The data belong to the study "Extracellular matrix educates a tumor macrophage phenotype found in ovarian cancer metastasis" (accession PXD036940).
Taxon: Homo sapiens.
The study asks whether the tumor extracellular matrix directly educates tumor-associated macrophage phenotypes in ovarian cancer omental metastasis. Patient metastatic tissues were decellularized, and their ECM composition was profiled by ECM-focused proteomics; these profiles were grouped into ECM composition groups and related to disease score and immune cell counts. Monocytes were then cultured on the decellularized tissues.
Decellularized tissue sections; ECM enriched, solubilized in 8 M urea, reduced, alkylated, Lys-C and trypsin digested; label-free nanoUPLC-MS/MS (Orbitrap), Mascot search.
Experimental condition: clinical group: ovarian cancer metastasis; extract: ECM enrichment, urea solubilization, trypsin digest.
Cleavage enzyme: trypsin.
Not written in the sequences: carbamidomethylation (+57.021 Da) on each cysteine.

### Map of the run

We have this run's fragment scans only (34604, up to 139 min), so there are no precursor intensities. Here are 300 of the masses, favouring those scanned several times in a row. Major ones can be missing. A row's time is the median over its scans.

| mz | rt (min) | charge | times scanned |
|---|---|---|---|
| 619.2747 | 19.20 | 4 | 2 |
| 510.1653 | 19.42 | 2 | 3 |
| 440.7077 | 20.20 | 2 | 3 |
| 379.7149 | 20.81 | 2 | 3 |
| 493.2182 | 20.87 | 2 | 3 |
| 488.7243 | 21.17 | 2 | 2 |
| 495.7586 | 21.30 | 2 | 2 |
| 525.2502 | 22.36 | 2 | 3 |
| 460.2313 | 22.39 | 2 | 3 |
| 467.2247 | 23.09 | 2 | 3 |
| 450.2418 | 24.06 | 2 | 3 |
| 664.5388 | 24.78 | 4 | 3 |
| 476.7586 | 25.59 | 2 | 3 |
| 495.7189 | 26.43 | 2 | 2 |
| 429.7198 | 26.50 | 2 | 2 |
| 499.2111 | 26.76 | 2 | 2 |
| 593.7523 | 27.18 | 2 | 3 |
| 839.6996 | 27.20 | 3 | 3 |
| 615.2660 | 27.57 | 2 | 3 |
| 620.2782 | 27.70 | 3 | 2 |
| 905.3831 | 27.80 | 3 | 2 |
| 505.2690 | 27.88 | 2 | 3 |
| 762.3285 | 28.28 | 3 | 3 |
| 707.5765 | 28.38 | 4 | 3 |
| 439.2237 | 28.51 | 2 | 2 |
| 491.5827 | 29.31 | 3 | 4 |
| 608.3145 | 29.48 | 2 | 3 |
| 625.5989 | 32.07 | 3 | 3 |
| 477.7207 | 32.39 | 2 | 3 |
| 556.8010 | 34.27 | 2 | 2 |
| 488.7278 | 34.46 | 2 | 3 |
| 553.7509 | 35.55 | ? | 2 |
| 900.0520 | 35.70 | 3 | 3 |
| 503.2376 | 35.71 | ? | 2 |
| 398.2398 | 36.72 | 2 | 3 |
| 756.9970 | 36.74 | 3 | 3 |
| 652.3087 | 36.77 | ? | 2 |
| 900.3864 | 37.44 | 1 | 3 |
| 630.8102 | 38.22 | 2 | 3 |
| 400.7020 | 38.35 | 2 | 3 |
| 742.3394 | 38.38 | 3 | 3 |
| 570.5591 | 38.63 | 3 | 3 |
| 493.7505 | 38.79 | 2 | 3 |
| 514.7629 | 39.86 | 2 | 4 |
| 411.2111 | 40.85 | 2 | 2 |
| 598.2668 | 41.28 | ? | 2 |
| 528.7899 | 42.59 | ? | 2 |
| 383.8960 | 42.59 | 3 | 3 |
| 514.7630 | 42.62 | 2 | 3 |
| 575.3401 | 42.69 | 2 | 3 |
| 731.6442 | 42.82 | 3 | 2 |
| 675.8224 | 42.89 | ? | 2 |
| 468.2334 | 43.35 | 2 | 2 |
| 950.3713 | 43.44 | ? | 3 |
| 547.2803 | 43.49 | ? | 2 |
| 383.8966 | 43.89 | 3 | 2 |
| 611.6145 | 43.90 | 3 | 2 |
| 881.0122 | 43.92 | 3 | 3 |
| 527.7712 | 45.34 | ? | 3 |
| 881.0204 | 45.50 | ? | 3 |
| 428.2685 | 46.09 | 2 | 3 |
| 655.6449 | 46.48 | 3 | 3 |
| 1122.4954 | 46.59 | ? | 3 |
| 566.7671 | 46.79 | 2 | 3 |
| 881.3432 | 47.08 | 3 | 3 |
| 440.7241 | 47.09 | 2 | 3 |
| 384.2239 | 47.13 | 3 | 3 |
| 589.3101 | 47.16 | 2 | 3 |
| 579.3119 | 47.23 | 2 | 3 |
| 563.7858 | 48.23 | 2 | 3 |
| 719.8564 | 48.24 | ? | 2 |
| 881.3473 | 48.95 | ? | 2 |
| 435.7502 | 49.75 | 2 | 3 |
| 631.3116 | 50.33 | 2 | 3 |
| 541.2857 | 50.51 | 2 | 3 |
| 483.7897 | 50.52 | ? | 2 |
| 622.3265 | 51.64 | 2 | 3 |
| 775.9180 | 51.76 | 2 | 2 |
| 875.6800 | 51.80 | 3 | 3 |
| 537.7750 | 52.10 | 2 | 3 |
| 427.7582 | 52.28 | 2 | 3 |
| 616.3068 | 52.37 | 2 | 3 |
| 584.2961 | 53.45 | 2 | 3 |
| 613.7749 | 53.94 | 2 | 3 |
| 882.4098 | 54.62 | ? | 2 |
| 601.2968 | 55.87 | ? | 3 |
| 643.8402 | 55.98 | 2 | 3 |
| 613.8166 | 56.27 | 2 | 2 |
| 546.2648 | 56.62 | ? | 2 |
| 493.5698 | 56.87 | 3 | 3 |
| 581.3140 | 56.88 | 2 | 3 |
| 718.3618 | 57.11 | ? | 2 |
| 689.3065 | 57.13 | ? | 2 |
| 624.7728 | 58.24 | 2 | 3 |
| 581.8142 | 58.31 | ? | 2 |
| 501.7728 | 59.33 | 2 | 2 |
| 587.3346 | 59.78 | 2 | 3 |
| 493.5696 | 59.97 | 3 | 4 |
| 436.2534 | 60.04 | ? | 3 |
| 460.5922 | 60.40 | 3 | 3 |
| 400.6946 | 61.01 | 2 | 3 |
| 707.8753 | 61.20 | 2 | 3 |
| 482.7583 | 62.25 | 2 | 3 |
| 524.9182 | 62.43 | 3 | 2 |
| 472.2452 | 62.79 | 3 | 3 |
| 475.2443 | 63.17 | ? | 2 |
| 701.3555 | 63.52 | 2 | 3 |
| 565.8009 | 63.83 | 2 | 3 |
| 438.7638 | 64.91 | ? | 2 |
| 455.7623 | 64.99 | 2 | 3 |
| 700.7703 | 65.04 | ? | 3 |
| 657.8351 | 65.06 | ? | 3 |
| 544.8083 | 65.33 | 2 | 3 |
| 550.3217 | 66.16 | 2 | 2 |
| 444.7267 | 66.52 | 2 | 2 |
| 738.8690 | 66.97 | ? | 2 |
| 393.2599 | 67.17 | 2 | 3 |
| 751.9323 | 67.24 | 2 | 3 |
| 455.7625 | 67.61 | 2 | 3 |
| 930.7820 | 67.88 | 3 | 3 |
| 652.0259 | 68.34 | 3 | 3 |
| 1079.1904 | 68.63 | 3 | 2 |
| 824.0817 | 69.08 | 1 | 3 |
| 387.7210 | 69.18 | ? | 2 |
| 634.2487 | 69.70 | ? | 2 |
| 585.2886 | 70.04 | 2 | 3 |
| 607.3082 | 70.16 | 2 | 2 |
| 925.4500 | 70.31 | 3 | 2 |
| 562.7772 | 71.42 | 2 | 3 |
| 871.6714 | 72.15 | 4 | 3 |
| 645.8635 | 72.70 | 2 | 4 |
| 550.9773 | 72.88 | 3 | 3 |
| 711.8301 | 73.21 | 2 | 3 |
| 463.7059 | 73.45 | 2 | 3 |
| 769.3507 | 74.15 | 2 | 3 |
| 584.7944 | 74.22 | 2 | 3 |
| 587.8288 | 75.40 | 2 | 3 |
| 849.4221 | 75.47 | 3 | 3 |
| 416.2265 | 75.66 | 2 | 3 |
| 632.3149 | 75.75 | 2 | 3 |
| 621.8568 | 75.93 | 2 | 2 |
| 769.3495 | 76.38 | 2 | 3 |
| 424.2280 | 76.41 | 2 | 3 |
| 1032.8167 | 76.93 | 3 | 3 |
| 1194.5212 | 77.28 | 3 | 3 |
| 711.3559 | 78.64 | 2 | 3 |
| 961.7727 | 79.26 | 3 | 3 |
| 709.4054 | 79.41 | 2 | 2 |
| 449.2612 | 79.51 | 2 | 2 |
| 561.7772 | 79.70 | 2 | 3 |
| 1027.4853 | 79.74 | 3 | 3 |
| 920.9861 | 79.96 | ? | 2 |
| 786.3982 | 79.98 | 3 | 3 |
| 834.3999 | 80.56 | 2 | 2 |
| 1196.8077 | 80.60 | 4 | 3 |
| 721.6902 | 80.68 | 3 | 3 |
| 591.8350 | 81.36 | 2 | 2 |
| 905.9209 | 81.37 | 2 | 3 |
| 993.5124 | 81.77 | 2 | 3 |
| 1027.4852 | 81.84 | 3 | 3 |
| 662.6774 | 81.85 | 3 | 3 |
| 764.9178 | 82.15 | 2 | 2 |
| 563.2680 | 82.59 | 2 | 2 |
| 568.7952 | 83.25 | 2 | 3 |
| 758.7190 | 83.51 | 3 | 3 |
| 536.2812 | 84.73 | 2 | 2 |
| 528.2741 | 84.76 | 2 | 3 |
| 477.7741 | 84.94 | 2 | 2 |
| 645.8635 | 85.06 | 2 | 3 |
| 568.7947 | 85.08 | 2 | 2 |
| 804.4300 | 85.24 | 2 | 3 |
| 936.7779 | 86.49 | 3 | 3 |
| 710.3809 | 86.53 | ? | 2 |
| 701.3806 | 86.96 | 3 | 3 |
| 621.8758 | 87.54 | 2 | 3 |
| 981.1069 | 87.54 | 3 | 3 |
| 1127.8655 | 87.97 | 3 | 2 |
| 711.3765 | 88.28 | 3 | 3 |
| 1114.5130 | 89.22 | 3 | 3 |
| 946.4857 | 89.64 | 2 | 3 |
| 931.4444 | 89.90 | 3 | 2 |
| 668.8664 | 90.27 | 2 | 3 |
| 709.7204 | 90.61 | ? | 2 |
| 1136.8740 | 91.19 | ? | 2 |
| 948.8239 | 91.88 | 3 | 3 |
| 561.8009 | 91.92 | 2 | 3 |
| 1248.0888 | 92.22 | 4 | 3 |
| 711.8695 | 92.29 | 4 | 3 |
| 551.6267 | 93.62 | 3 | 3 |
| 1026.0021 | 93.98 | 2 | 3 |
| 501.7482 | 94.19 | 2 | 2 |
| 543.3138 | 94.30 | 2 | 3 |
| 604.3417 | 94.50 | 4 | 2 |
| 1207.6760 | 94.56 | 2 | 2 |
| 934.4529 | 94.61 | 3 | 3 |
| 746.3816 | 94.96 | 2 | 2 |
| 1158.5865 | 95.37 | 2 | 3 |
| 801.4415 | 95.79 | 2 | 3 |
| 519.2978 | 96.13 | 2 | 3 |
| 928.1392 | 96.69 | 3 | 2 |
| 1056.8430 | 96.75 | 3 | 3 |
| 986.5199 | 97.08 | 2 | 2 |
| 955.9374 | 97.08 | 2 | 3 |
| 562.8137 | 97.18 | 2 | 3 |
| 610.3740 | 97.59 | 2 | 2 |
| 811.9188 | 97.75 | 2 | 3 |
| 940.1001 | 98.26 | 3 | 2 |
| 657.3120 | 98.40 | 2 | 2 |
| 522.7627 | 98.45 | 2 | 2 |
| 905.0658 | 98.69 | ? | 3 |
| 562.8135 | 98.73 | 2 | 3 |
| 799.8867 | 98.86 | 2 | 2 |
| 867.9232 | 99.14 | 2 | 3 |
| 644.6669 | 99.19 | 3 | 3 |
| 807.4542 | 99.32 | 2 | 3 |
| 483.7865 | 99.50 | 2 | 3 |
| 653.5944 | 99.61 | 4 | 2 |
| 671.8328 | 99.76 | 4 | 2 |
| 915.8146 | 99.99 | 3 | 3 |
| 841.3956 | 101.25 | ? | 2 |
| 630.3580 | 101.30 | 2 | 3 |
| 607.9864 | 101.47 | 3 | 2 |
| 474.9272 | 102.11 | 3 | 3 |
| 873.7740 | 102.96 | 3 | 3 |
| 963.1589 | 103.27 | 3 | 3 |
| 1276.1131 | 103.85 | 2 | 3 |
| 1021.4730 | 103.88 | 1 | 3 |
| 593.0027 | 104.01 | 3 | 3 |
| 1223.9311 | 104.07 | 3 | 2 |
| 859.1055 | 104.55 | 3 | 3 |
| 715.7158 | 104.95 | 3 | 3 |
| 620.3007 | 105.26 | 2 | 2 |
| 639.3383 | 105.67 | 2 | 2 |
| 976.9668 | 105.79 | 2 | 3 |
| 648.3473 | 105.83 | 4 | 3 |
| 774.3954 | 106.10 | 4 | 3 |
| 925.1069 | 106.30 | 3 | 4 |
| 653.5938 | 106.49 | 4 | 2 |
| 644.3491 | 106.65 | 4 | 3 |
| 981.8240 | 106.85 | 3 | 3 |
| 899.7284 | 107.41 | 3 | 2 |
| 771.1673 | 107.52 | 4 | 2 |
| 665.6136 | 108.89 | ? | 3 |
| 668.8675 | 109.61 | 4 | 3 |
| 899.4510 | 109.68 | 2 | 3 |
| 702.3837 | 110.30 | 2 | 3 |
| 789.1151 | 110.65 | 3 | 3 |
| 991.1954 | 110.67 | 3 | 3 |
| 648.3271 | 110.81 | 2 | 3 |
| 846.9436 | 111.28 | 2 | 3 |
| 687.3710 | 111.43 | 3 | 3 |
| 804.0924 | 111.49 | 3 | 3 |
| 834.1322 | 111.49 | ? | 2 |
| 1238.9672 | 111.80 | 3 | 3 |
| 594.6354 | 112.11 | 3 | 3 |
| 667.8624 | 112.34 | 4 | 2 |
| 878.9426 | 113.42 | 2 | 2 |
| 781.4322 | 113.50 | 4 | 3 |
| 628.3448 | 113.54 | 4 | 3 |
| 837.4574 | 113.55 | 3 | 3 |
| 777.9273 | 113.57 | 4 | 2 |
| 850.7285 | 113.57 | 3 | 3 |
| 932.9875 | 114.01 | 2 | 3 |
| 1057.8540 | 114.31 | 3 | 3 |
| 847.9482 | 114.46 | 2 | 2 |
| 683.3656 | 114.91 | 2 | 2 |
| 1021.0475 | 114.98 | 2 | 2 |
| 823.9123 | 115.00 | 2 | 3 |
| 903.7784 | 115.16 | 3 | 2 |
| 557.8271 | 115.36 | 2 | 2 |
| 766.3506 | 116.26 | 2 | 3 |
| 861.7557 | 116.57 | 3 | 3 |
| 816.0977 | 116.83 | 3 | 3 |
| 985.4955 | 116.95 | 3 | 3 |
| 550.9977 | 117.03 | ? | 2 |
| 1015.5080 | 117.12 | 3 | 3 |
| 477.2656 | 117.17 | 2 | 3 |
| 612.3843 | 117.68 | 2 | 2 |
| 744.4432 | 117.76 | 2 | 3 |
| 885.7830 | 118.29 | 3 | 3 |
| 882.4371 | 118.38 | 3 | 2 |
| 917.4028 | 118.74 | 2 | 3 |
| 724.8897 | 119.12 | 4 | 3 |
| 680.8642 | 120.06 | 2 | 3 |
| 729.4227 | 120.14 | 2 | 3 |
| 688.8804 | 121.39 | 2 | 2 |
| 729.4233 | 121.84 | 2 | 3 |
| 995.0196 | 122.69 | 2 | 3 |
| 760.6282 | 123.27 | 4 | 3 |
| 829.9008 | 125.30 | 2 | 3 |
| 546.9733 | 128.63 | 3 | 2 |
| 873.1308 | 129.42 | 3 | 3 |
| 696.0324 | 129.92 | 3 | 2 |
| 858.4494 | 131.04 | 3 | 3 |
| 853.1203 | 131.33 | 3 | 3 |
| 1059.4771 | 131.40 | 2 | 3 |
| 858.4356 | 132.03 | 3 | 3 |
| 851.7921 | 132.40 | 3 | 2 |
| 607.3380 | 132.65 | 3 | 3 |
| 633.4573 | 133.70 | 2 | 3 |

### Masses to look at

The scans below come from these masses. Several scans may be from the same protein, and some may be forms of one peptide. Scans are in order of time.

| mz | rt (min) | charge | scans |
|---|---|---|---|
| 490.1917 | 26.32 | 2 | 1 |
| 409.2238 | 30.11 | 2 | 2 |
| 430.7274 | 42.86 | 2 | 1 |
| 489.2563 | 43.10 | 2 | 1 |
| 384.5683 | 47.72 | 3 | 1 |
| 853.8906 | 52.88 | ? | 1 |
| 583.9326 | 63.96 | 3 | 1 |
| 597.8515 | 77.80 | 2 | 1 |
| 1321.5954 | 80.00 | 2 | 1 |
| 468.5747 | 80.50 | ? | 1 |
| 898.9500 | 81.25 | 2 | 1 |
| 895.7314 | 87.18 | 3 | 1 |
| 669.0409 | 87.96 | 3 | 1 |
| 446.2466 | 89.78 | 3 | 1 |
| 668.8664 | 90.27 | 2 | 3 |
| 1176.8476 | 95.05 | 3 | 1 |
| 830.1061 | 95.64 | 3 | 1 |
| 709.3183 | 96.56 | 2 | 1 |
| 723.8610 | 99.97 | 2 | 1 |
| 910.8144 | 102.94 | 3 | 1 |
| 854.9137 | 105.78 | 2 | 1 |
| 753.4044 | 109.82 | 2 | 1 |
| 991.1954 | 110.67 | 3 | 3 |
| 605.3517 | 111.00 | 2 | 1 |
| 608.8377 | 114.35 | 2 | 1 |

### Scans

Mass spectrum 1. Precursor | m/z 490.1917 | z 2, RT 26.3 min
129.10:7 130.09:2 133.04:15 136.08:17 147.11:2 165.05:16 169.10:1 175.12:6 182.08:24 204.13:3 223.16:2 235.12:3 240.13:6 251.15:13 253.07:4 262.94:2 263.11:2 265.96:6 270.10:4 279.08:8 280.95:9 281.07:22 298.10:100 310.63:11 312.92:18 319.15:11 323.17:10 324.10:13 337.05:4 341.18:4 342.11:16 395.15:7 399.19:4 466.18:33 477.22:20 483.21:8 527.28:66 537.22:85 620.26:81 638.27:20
Assigned peaks:
- y1 +Y, 182.08
- y2 +C, 342.11
- b2 +CH, 298.10
- b3 +P, 395.15
- b4 +A, 466.18
- b5 +A, 537.22
- b6 +T, 638.27
- y2-H2O, 324.10
- b6-H2O, 620.26
- b6-H2O++, 310.63
- a1, 133.04
- a2, 270.10
- int. PA, 169.10
- int. PAA, 240.13
- int. PAAT, 341.18
- Y immonium, 136.08
Putative peptide: CHPAATCY
Confidence: near certain
Protein: Nidogen-2 (NID2, Q14112)

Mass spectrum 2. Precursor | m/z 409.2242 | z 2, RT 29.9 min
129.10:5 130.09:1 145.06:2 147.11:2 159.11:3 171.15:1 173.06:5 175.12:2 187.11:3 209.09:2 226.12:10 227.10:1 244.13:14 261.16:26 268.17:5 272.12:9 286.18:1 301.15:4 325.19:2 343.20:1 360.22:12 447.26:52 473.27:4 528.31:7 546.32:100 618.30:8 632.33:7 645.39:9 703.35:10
Assigned peaks:
- y1 +K, 147.11
- y2 +N, 261.16
- y3 +V, 360.22
- y4 +S, 447.26
- y5 +V, 546.32
- y6 +V, 645.39
- b2 +DG, 173.06
- b3 +V, 272.12
- y1-H2O, 129.10
- y1-NH3, 130.09
- y3-NH3, 343.20
- y5-H2O, 528.31
- a2, 145.06
- a3, 244.13
- int. VS-CO, 159.11
- int. VS, 187.11
- int. VVS-H2O, 268.17
- int. VVS, 286.18
- int. SVN, 301.15
Putative peptide: DGVVSVNK
Confidence: near certain
Protein: Nidogen-2 (NID2, Q14112)

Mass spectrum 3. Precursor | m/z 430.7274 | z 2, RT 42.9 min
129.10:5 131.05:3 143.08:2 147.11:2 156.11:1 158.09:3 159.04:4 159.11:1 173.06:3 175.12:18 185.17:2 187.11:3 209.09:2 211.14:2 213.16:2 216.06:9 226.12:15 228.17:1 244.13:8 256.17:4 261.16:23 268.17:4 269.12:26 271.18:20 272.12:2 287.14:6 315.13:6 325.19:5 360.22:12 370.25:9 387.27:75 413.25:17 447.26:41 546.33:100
Against scan 2, this peptide measures about 43.01 Da heavier. Shared peaks include scan 2's y1, y2, y3, y4 and y5. Moved by the same mass: that scan's b2 to 216.06, b3 to 315.13.
Assigned peaks:
- y1 +K, 147.11
- y2 +N, 261.16
- y3 +V, 360.22
- y4 +S, 447.26
- y5 +V, 546.33
- b1 +[Carbamyl]-D, 159.04
- b2 +G, 216.06
- b3 +V, 315.13
- y1-H2O, 129.10
- y2-NH3, 244.13
- a1, 131.05
- a3, 287.14
- int. VS-CO, 159.11
- int. VS, 187.11
- int. GVV, 256.17
Putative peptide: [Carbamyl]-DGVVSVNK
Confidence: very likely
Protein: Nidogen-2 (NID2, Q14112)

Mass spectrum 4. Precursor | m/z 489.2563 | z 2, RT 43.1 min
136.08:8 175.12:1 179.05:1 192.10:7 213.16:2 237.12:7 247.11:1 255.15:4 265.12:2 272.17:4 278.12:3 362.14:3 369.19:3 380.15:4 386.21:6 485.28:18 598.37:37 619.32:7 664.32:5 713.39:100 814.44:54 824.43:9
Assigned peaks:
- y1 +R, 175.12
- y2 +P, 272.17
- y3 +N, 386.21
- y4 +V, 485.28
- y5 +L, 598.37
- y6 +D, 713.39
- y7 +T, 814.44
- b2 +YT, 265.12
- b3 +D, 380.15
- y2-NH3, 255.15
- y3-NH3, 369.19
- b2-H2O, 247.11
- b3-H2O, 362.14
- a2, 237.12
- int. LV, 213.16
- Y immonium, 136.08
Putative peptide: YTDLVNPR
Confidence: near certain
Protein: Nidogen-2 (NID2, Q14112)

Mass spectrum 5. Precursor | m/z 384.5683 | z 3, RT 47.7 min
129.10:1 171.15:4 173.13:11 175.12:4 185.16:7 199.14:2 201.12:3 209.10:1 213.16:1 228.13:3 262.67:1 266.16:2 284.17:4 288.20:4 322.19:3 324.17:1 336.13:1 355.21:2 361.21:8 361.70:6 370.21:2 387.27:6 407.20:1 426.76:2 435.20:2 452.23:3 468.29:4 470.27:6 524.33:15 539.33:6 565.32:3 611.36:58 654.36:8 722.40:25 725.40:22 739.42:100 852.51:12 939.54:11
Assigned peaks:
- y1 +R, 175.12
- y2 +I, 288.20
- y3 +V, 387.27
- y4 +H, 524.33
- y4++, 262.67
- y5 +S, 611.36
- y6 +Q, 739.42
- y6++, 370.21
- y7 +I, 852.51
- y7++, 426.76
- y8 +S, 939.54
- y8++, 470.27
- b2 +VL, 213.16
- y6-NH3, 722.40
- y6-H2O++, 361.21
- y6-NH3++, 361.70
- a2, 185.16
- int. LS-CO, 173.13
- int. LS, 201.12
- int. SHV, 324.17
Putative peptide: VLSIQSHVIR
Confidence: near certain
Protein: Pyridoxal kinase (PDXK, O00764)

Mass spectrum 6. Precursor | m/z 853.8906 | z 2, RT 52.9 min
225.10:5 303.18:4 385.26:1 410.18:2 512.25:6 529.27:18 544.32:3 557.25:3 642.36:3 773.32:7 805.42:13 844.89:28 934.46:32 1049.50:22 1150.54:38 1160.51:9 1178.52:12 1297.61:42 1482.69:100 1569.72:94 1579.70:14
Assigned peaks:
- y2 +QR, 303.18
- y4 +PE, 529.27
- y5 +L, 642.36
- y6 +Y, 805.42
- y7 +E, 934.46
- y8 +D, 1049.50
- y9 +T, 1150.54
- y10 +F, 1297.61
- y12 +GQ, 1482.69
- y13 +S, 1569.72
- b2 +HS, 225.10
- b4 +GQ, 410.18
- b5 +F, 557.25
- b7 +TD, 773.32
- b10 +EYL, 1178.52
- y4-NH3, 512.25
- b10-H2O, 1160.51
- parent-H2O++, 844.89
Putative peptide: HSGQFTDEYLPEQR
Confidence: near certain
Protein: Nidogen-2 (NID2, Q14112)

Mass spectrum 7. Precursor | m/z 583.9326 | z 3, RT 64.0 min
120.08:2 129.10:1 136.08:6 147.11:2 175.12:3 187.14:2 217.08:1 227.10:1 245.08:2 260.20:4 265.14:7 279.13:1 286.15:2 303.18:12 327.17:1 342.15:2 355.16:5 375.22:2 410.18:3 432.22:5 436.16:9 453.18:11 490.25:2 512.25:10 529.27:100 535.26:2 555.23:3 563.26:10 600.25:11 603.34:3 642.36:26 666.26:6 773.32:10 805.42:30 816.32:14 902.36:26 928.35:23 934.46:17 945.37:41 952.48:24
Relative to scan 6, the neutral mass is about 43.01 Da heavier. The peaks in common include scan 6's y2, y4, y5, y6 and y7. Shifted by that mass: that scan's b4 to 453.18, b5 to 600.25, b7 to 816.32.
Assigned peaks:
- y1 +R, 175.12
- y2 +Q, 303.18
- y3 +E, 432.22
- y4 +P, 529.27
- y4++, 265.14
- y5 +L, 642.36
- y6 +Y, 805.42
- y7 +E, 934.46
- b4, 453.18
- b5 +F, 600.25
- b7 +TD, 816.32
- b8 +E, 945.37
- y2-NH3, 286.15
- y4-NH3, 512.25
- b4-NH3, 436.16
- b6-H2O++, 342.15
- b8-NH3, 928.35
- int. TD, 217.08
- int. PE, 227.10
- int. DE, 245.08
- int. PEQ, 355.16
- F immonium, 120.08
- Y immonium, 136.08
Putative peptide: [Carbamyl]-HSGQFTDEYLPEQR
Confidence: very likely
Protein: Nidogen-2 (NID2, Q14112)

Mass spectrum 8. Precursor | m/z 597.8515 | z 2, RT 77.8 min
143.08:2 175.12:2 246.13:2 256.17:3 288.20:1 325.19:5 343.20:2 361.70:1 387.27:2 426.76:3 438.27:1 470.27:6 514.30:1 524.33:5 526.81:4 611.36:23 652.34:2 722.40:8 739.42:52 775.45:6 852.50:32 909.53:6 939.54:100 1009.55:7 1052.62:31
Compared with scan 5, this peptide measures about 43.01 Da heavier. The peaks in common include scan 5's y3, y4, y5, y6, y7, y7++, y8 and y8++. Moved by the same mass: scan 5's b2 to 256.17.
Assigned peaks:
- y1 +R, 175.12
- y2 +I, 288.20
- y3 +V, 387.27
- y4 +H, 524.33
- y5 +S, 611.36
- y6 +Q, 739.42
- y7 +I, 852.50
- y7++, 426.76
- y8 +S, 939.54
- y8++, 470.27
- y9 +L, 1052.62
- y9++, 526.81
- b1 +[Carbamyl]-V, 143.08
- b2 +L, 256.17
- b3 +S, 343.20
- y6-NH3, 722.40
- y6-NH3++, 361.70
- b3-H2O, 325.19
- b4-H2O, 438.27
Putative peptide: [Carbamyl]-VLSIQSHVIR
Confidence: very likely
Protein: Pyridoxal kinase (PDXK, O00764)

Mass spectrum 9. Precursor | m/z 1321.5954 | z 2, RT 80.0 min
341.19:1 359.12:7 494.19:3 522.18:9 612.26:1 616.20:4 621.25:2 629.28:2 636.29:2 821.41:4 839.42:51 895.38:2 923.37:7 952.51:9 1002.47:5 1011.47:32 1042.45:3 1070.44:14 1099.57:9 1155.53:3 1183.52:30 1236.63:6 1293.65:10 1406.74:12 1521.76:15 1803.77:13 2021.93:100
Assigned peaks:
- y3 +HGK, 341.19
- y5 +QC, 629.28
- y7 +PL, 839.42
- y8 +I, 952.51
- y9 +F, 1099.57
- y10 +H, 1236.63
- y11 +G, 1293.65
- y12 +L, 1406.74
- y13 +D, 1521.76
- y17, 2021.93
- y17++, 1011.47
- b3 +DDQ, 359.12
- b4 +Y, 522.18
- b5 +V, 621.25
- b15, 1803.77
- y5-NH3, 612.26
- y17-H2O++, 1002.47
- a4, 494.19
- int. PQCDD, 616.20
- int. PLQCH, 636.29
Putative peptide: DDQYVPQCDDLGHFIPLQCHGK
Confidence: near certain
Protein: Nidogen-2 (NID2, Q14112)

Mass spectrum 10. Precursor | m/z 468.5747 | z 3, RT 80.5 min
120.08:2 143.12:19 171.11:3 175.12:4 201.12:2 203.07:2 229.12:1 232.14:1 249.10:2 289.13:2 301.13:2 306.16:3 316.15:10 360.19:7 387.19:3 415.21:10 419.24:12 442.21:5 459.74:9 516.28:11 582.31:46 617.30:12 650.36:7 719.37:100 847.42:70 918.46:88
Assigned peaks:
- y1 +R, 175.12
- y2 +M, 306.16
- y3 +L, 419.24
- y4 +Y, 582.31
- y5 +H, 719.37
- y5++, 360.19
- y6 +Q, 847.42
- y7 +A, 918.46
- y7++, 459.74
- y8++ +L, 516.28
- y10++ +SD, 617.30
- b2 +GI, 171.11
- y2-NH3, 289.13
- a2, 143.12
- int. IS, 201.12
- int. SD, 203.07
- int. DL, 229.12
- int. HY, 301.13
- int. ISD, 316.15
- int. SDLA, 387.19
Putative peptide: GISDLAQHYLMR
Confidence: near certain
Protein: T-complex protein 1 subunit gamma (CCT3, P49368)

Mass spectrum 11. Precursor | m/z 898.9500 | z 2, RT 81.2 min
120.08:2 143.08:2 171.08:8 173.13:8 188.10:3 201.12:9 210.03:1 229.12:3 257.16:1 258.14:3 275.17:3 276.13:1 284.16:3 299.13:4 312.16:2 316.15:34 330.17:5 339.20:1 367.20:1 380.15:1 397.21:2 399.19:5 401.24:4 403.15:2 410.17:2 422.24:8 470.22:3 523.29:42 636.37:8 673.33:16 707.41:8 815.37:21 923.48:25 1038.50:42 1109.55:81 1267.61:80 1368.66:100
Assigned peaks:
- y2 +QK, 275.17
- y3 +F, 422.24
- y4 +T, 523.29
- y5 +I, 636.37
- y6 +A, 707.41
- y8 +SE, 923.48
- y9 +D, 1038.50
- y10 +A, 1109.55
- y12 +SA, 1267.61
- y13 +T, 1368.66
- b2 +SI, 201.12
- b3 +D, 316.15
- y2-H2O, 257.16
- y2-NH3, 258.14
- a2, 173.13
- int. AA, 143.08
- int. ID, 229.12
- int. FQ, 276.13
- int. DIT-H2O, 312.16
- int. DIT, 330.17
- int. ADSE, 403.15
- F immonium, 120.08
Putative peptide: SIDITSAADSEAITFQK
Confidence: near certain
Protein: Calpain-2 catalytic subunit (CAPN2, P17655)

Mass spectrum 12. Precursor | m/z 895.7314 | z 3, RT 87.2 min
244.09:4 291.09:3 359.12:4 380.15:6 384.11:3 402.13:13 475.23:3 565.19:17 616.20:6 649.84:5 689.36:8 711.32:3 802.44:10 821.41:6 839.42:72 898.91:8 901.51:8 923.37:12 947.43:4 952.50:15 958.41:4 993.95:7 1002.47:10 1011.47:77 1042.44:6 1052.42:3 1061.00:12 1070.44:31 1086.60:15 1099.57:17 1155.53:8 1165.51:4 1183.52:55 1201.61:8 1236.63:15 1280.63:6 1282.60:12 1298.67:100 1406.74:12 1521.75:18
Assigned peaks:
- y7, 839.42
- y8 +I, 952.50
- y9 +F, 1099.57
- y10 +H, 1236.63
- y12 +LG, 1406.74
- y15++ +CDD, 898.91
- y17++ +PQ, 1011.47
- y18++ +V, 1061.00
- b3 +[Carbamyl]-DDQ, 402.13
- b4 +Y, 565.19
- y17-H2O++, 1002.47
- b3-H2O, 384.11
- int. DQ, 244.09
- int. PQCDD, 616.20
Putative peptide: [Carbamyl]-DDQYVPQCDDLGHFIPLQCHGK
Confidence: long shot
Protein: Nidogen-2 (NID2, Q14112), if the peptide is right

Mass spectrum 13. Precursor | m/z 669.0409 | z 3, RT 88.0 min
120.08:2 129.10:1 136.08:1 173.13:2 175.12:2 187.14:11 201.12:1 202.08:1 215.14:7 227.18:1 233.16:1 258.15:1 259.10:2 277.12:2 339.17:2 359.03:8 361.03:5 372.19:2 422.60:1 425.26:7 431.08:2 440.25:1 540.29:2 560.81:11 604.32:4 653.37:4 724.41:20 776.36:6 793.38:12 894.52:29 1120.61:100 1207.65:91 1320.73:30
Assigned peaks:
- y1 +R, 175.12
- y3 +HI, 425.26
- y4 +D, 540.29
- y5 +I, 653.37
- y6 +A, 724.41
- y8 +GL, 894.52
- y10 +PE, 1120.61
- y10++, 560.81
- y11 +S, 1207.65
- y11++, 604.32
- y12 +I, 1320.73
- b2 +TI, 215.14
- a2, 187.14
- int. IS-CO, 173.13
- int. IS, 201.12
- int. NS, 202.08
- int. LI, 227.18
- int. SGL, 258.15
- int. NSG, 259.10
- int. NSGL, 372.19
Putative peptide: TIVNSGLISPEGLAIDHIR
Confidence: near certain
Protein: Nidogen-2 (NID2, Q14112)

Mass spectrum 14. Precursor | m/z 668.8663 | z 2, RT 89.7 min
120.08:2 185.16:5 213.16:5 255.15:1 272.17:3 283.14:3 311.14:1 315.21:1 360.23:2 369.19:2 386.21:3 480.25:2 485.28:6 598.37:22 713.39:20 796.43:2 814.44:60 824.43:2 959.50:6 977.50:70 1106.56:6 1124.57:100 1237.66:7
Relative to scan 4, this peptide measures about 359.22 Da heavier. Shared peaks include scan 4's y2, y3, y4, y5, y6 and y7.
Assigned peaks:
- y2 +PR, 272.17
- y3 +N, 386.21
- y4 +V, 485.28
- y5 +L, 598.37
- y6 +D, 713.39
- y7 +T, 814.44
- y8 +Y, 977.50
- y9 +F, 1124.57
- y10 +L, 1237.66
- b2 +VL, 213.16
- b3 +F, 360.23
- y2-NH3, 255.15
- y3-NH3, 369.19
- y7-H2O, 796.43
- y8-H2O, 959.50
- y8-H2O++, 480.25
- y9-H2O, 1106.56
- a2, 185.16
- int. FY-CO, 283.14
- int. FY, 311.14
- F immonium, 120.08
Putative peptide: VLFYTDLVNPR
Confidence: near certain
Protein: Nidogen-2 (NID2, Q14112)

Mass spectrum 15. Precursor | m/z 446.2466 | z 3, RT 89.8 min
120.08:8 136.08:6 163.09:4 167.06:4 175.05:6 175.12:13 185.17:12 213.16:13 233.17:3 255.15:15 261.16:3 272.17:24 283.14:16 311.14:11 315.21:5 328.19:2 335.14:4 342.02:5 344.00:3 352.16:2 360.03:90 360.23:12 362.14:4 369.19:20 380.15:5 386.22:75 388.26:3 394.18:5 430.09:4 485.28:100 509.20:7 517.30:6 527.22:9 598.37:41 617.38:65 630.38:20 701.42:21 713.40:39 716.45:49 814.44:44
The same neutral mass as scan 14, at another charge and at about the same time. Shared peaks include that scan's b2, b3, y2, y3, y4, y5, y6 and y7.
Assigned peaks:
- y1 +R, 175.12
- y2 +P, 272.17
- y3 +N, 386.22
- y4 +V, 485.28
- y5 +L, 598.37
- y6 +D, 713.40
- y7 +T, 814.44
- b2 +VL, 213.16
- b3 +F, 360.23
- y2-NH3, 255.15
- y3-NH3, 369.19
- a2, 185.17
- int. LF-CO, 233.17
- int. LF, 261.16
- int. FY-CO, 283.14
- int. FY, 311.14
- int. DLV, 328.19
- int. YTD-H2O, 362.14
- int. YTD, 380.15
- int. FYTD, 527.22
- F immonium, 120.08
- Y immonium, 136.08
Putative peptide: VLFYTDLVNPR
Confidence: near certain
Protein: Nidogen-2 (NID2, Q14112)

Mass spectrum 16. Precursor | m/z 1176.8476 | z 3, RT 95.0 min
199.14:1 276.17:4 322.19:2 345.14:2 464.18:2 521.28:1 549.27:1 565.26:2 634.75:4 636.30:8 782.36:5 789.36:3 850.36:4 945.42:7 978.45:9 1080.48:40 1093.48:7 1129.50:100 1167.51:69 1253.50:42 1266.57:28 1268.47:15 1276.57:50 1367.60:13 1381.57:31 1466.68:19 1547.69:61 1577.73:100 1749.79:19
Assigned peaks:
- y4, 521.28
- y6 +TC, 782.36
- y7 +Y, 945.42
- y9 +PS, 1129.50
- y9++, 565.26
- y10 +F, 1276.57
- y13 +GDV, 1547.69
- b8, 850.36
- b11 +CEE, 1268.47
- b11++, 634.75
- b12 +I, 1381.57
Putative peptide: NPCHNGGLCEEISQ[Deamidated]EVRGDVFPSYTCTCLK
Confidence: likely
Also possible: NPCHNGGLCEEISQEVRGDVFPSYTCTCLK with an M+1 precursor, long shot
Either deamidation, or the instrument picked a heavier isotope.
Protein: Lactadherin (MFGE8, Q08431)

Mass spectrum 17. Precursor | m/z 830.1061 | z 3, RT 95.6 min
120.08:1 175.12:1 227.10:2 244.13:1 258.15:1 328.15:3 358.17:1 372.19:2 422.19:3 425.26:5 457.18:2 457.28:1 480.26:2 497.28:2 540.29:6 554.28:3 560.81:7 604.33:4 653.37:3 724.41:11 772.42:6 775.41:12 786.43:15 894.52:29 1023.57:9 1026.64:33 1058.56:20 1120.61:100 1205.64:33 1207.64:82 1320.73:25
Against scan 13, this peptide measures about 483.20 Da heavier. Recurring here: scan 13's y5, y6, y8, y10, y10++, y11, y11++ and y12.
Assigned peaks:
- y1 +R, 175.12
- y3 +HI, 425.26
- y4 +D, 540.29
- y5 +I, 653.37
- y6 +A, 724.41
- y8 +GL, 894.52
- y9 +E, 1023.57
- y10 +P, 1120.61
- y10++, 560.81
- y11 +S, 1207.64
- y11++, 604.33
- y12 +I, 1320.73
- y20-H2O++, 1058.56
- int. EP, 227.10
- int. SGL, 258.15
- int. PET, 328.15
- int. VNSG, 358.17
- int. NSGL, 372.19
Putative peptide: GAEPETIVNSGLISPEGLAIDHIR
Confidence: very likely
Protein: Nidogen-2 (NID2, Q14112)

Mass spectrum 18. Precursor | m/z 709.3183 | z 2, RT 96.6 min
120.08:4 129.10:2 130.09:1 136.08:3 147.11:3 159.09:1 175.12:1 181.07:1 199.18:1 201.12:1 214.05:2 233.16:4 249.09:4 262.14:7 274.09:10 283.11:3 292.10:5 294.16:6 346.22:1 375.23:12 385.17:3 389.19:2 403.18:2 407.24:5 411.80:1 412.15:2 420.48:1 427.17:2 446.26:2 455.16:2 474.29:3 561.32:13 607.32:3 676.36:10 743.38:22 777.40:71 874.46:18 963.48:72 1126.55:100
Assigned peaks:
- y1 +K, 147.11
- y2 +D, 262.14
- y3 +L, 375.23
- y4 +V, 474.29
- y5 +S, 561.32
- y6 +D, 676.36
- y7 +T, 777.40
- y8 +W, 963.48
- y9 +Y, 1126.55
- b2 +[Carbamyl]-TM[Oxidation], 292.10
- b3 +Y, 455.16
- y1-H2O, 129.10
- y1-NH3, 130.09
- b2-H2O, 274.09
- a3, 427.17
- int. TDSV, 403.18
- Y immonium, 136.08
- W immonium, 159.09
Putative peptide: [Carbamyl]-TM[Oxidation]YWTDSVLDK
Confidence: very likely
Protein: Nidogen-2 (NID2, Q14112)

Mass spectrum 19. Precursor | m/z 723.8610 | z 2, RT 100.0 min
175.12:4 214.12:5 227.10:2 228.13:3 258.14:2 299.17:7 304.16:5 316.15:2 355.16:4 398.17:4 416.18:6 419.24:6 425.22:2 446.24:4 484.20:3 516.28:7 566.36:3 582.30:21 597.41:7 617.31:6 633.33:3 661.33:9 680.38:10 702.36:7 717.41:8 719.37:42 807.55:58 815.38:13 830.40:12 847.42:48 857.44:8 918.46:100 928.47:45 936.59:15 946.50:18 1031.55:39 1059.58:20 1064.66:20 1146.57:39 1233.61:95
Compared with scan 10, the neutral mass is about 43.01 Da heavier. The peaks in common include scan 10's y1, y3, y4, y5, y6, y7, y8++ and y10++. Shifted by that mass: scan 10's b2 to 214.12.
Assigned peaks:
- y1 +R, 175.12
- y3 +LM, 419.24
- y4 +Y, 582.30
- y5 +H, 719.37
- y6 +Q, 847.42
- y7 +A, 918.46
- y8 +L, 1031.55
- y8++, 516.28
- y9 +D, 1146.57
- y10 +S, 1233.61
- y10++, 617.31
- b2 +[Carbamyl]-GI, 214.12
- b4 +SD, 416.18
- y6-NH3, 830.40
- b4-H2O, 398.17
- int. ISD, 316.15
Putative peptide: [Carbamyl]-GISDLAQHYLMR
Confidence: likely
Protein: T-complex protein 1 subunit gamma (CCT3, P49368), if the peptide is right

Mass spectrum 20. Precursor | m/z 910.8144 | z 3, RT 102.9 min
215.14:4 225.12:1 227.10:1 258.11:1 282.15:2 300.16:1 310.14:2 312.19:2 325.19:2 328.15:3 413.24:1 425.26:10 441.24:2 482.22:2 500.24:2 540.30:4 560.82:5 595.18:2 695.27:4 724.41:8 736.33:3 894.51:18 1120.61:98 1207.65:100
Against scan 17, the neutral mass is about 242.12 Da heavier. Recurring here: that scan's y3, y4, y6, y8, y10, y10++ and y11.
Assigned peaks:
- y3 +HIR, 425.26
- y4 +D, 540.30
- y6 +AI, 724.41
- y8 +GL, 894.51
- y10 +PE, 1120.61
- y10++, 560.82
- y11 +S, 1207.65
- b3 +ELG, 300.16
- b5 +AE, 500.24
- b2-H2O, 225.12
- b3-H2O, 282.15
- b5-H2O, 482.22
- a2, 215.14
- int. EP, 227.10
- int. GAE, 258.11
- int. PET-H2O, 310.14
- int. PET, 328.15
- int. LAID, 413.24
- int. PETI, 441.24
Putative peptide: ELGAEPETIVNSGLISPEGLAIDHIR
Confidence: very likely
Protein: Nidogen-2 (NID2, Q14112)

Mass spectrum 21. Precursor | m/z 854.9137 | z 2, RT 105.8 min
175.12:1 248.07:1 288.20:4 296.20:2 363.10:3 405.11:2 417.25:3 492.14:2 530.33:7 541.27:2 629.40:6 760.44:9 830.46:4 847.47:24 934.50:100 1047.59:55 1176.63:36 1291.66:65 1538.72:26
Assigned peaks:
- y1 +R, 175.12
- y2 +L, 288.20
- y3 +E, 417.25
- y4 +L, 530.33
- y5 +V, 629.40
- y6 +M, 760.44
- y7 +S, 847.47
- y8 +S, 934.50
- y9 +L, 1047.59
- y10 +E, 1176.63
- y11 +D, 1291.66
- y13 +SC, 1538.72
- int. SC, 248.07
- int. SCD, 363.10
- int. CDE, 405.11
- int. SCDE, 492.14
Putative peptide: GISCDELSSMVLELR
Confidence: near certain
Protein: Thrombospondin-1 (THBS1, P07996)

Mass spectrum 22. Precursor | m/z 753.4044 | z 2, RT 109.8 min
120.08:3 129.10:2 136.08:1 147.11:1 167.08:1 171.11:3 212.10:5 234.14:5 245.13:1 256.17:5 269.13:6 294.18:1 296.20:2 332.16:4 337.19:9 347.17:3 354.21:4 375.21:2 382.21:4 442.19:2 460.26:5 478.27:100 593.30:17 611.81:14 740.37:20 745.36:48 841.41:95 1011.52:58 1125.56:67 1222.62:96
Assigned peaks:
- y1 +K, 147.11
- y2 +S, 234.14
- y4 +PF, 478.27
- y5 +D, 593.30
- y6 +F, 740.37
- y7 +T, 841.41
- y9 +GL, 1011.52
- y10 +N, 1125.56
- y11 +P, 1222.62
- y11++, 611.81
- b2 +IG, 171.11
- y1-H2O, 129.10
- y4-H2O, 460.26
- int. PN, 212.10
- int. PF, 245.13
- int. PNG, 269.13
- int. PFS, 332.16
- int. GLPN, 382.21
- F immonium, 120.08
Putative peptide: IGLPNGLTFDPFSK
Confidence: near certain
Protein: Nidogen-2 (NID2, Q14112)

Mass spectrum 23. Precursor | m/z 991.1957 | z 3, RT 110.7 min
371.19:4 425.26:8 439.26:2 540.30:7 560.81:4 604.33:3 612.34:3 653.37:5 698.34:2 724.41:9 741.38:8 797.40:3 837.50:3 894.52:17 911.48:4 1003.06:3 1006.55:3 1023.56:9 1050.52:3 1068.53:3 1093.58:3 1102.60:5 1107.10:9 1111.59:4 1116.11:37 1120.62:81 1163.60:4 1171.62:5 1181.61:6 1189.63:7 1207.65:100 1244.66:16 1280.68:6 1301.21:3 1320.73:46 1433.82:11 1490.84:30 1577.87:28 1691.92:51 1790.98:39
Compared with scan 20, this peptide measures about 241.14 Da heavier. The peaks in common include that scan's y3, y4, y6, y8, y10, y10++ and y11. Moved by the same mass: that scan's b5 to 741.38 (b8 here).
Assigned peaks:
- y3 +HIR, 425.26
- y4 +D, 540.30
- y5 +I, 653.37
- y6 +A, 724.41
- y7 +L, 837.50
- y8 +G, 894.52
- y9 +E, 1023.56
- y10 +P, 1120.62
- y10++, 560.81
- y11 +S, 1207.65
- y11++, 604.33
- y12 +I, 1320.73
- y13 +L, 1433.82
- y14 +G, 1490.84
- y15 +S, 1577.87
- y16 +N, 1691.92
- y17 +V, 1790.98
- y19++ +TI, 1003.06
- y21++ +PE, 1116.11
- y24++ +GAE, 1244.66
- y25++ +L, 1301.21
- b4, 371.19
- b7 +LGA, 612.34
- b8 +E, 741.38
- b11 +PET, 1068.53
- b12 +I, 1181.61
- b13 +V, 1280.68
- y10-H2O, 1102.60
- y11-H2O, 1189.63
- y21-H2O++, 1107.10
- y22-H2O++, 1171.62
- b11-H2O, 1050.52
- b12-H2O, 1163.60
Putative peptide: AGLELGAEPETIVNSGLISPEGLAIDHIR
Confidence: near certain
Protein: Nidogen-2 (NID2, Q14112)

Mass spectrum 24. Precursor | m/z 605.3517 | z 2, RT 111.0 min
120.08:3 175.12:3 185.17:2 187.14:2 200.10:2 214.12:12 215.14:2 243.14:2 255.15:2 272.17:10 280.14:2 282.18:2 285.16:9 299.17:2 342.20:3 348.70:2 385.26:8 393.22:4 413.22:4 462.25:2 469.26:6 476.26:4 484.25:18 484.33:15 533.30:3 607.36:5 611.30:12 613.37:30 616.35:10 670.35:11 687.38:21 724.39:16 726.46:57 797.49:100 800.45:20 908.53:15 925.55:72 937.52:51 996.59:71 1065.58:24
Assigned peaks:
- y1 +R, 175.12
- y2 +P, 272.17
- y3 +I, 385.26
- y4 +V, 484.33
- y5 +E, 613.37
- y6 +L, 726.46
- y7 +A, 797.49
- y8 +Q, 925.55
- y9 +A, 996.59
- b2 +[Carbamyl]-AV, 214.12
- b3 +A, 285.16
- b4 +Q, 413.22
- b5 +A, 484.25
- y2-NH3, 255.15
- y8-NH3, 908.53
- int. AQ, 200.10
- int. LE-CO, 215.14
- int. LE, 243.14
- int. VAQ, 299.17
- int. LEV, 342.20
Putative peptide: [Carbamyl]-AVAQALEVIPR
Confidence: very likely
Protein: T-complex protein 1 subunit gamma (CCT3, P49368)

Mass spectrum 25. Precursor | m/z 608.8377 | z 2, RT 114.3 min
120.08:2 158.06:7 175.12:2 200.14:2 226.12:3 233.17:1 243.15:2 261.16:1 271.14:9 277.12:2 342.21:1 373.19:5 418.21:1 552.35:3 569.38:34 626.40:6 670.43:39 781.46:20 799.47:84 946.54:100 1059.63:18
Assigned peaks:
- y1 +R, 175.12
- y5, 569.38
- y6 +T, 670.43
- y7 +E, 799.47
- y8 +F, 946.54
- y9 +L, 1059.63
- b1 +[Carbamyl]-N, 158.06
- b2 +L, 271.14
- b3 +F, 418.21
- y3-NH3, 342.21
- y5-NH3, 552.35
- y7-H2O, 781.46
- a2, 243.15
- int. LF-CO, 233.17
- int. LF, 261.16
- int. FE, 277.12
- F immonium, 120.08
Putative peptide: [Carbamyl]-NLFETPILAR
Confidence: very likely
Protein: Lactadherin (MFGE8, Q08431)

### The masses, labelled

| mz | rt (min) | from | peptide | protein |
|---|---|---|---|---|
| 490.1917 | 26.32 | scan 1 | CHPAATCY | NID2 |
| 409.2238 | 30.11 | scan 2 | DGVVSVNK | NID2 |
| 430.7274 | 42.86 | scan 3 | [Carbamyl]-DGVVSVNK | NID2 |
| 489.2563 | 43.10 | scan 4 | YTDLVNPR | NID2 |
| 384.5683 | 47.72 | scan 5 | VLSIQSHVIR | PDXK |
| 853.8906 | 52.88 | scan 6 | HSGQFTDEYLPEQR | NID2 |
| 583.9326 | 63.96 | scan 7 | [Carbamyl]-HSGQFTDEYLPEQR | NID2 |
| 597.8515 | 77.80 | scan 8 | [Carbamyl]-VLSIQSHVIR | PDXK |
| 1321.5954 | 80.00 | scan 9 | DDQYVPQCDDLGHFIPLQCHGK | NID2 |
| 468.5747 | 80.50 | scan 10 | GISDLAQHYLMR | CCT3 |
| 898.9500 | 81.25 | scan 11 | SIDITSAADSEAITFQK | CAPN2 |
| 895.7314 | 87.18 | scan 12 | [Carbamyl]-DDQYVPQCDDLGHFIPLQCHGK (only a guess) | NID2, if the peptide is right |
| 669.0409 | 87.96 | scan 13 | TIVNSGLISPEGLAIDHIR | NID2 |
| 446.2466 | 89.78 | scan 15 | VLFYTDLVNPR | NID2 |
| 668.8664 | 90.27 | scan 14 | VLFYTDLVNPR | NID2 |
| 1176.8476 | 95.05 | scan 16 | NPCHNGGLCEEISQ[Deamidated]EVRGDVFPSYTCTCLK (uncertain) | MFGE8 |
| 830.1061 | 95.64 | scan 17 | GAEPETIVNSGLISPEGLAIDHIR | NID2 |
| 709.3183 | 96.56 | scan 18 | [Carbamyl]-TM[Oxidation]YWTDSVLDK | NID2 |
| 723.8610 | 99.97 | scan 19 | [Carbamyl]-GISDLAQHYLMR (uncertain) | CCT3, if the peptide is right |
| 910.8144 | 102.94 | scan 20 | ELGAEPETIVNSGLISPEGLAIDHIR | NID2 |
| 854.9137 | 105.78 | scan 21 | GISCDELSSMVLELR | THBS1 |
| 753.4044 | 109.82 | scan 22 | IGLPNGLTFDPFSK | NID2 |
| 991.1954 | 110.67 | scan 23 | AGLELGAEPETIVNSGLISPEGLAIDHIR | NID2 |
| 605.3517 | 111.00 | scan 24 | [Carbamyl]-AVAQALEVIPR | CCT3 |
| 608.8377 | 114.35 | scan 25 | [Carbamyl]-NLFETPILAR | MFGE8 |

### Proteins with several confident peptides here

- Scans 1, 2, 3, 4, 6, 7, 9, 13, 14, 15, 17, 18, 20, 22 and 23: 12 peptides of Nidogen-2 (NID2, Q14112). These scans cover residues 901-908, 1036-1057, 1169-1197, 1199-1209, 1222-1232, 1273-1286 and 1336-1357 of its 1375 residues. Scan 12 may belong here too.
- Scans 10 and 24: 2 peptides of T-complex protein 1 subunit gamma (CCT3, P49368). These scans cover residues 295-306 and 439-449 of its 545 residues. Scan 19 may belong here too.
- Scans 16 and 25: 2 peptides of Lactadherin (MFGE8, Q08431). These scans cover residues 30-59 and 356-365 of its 387 residues.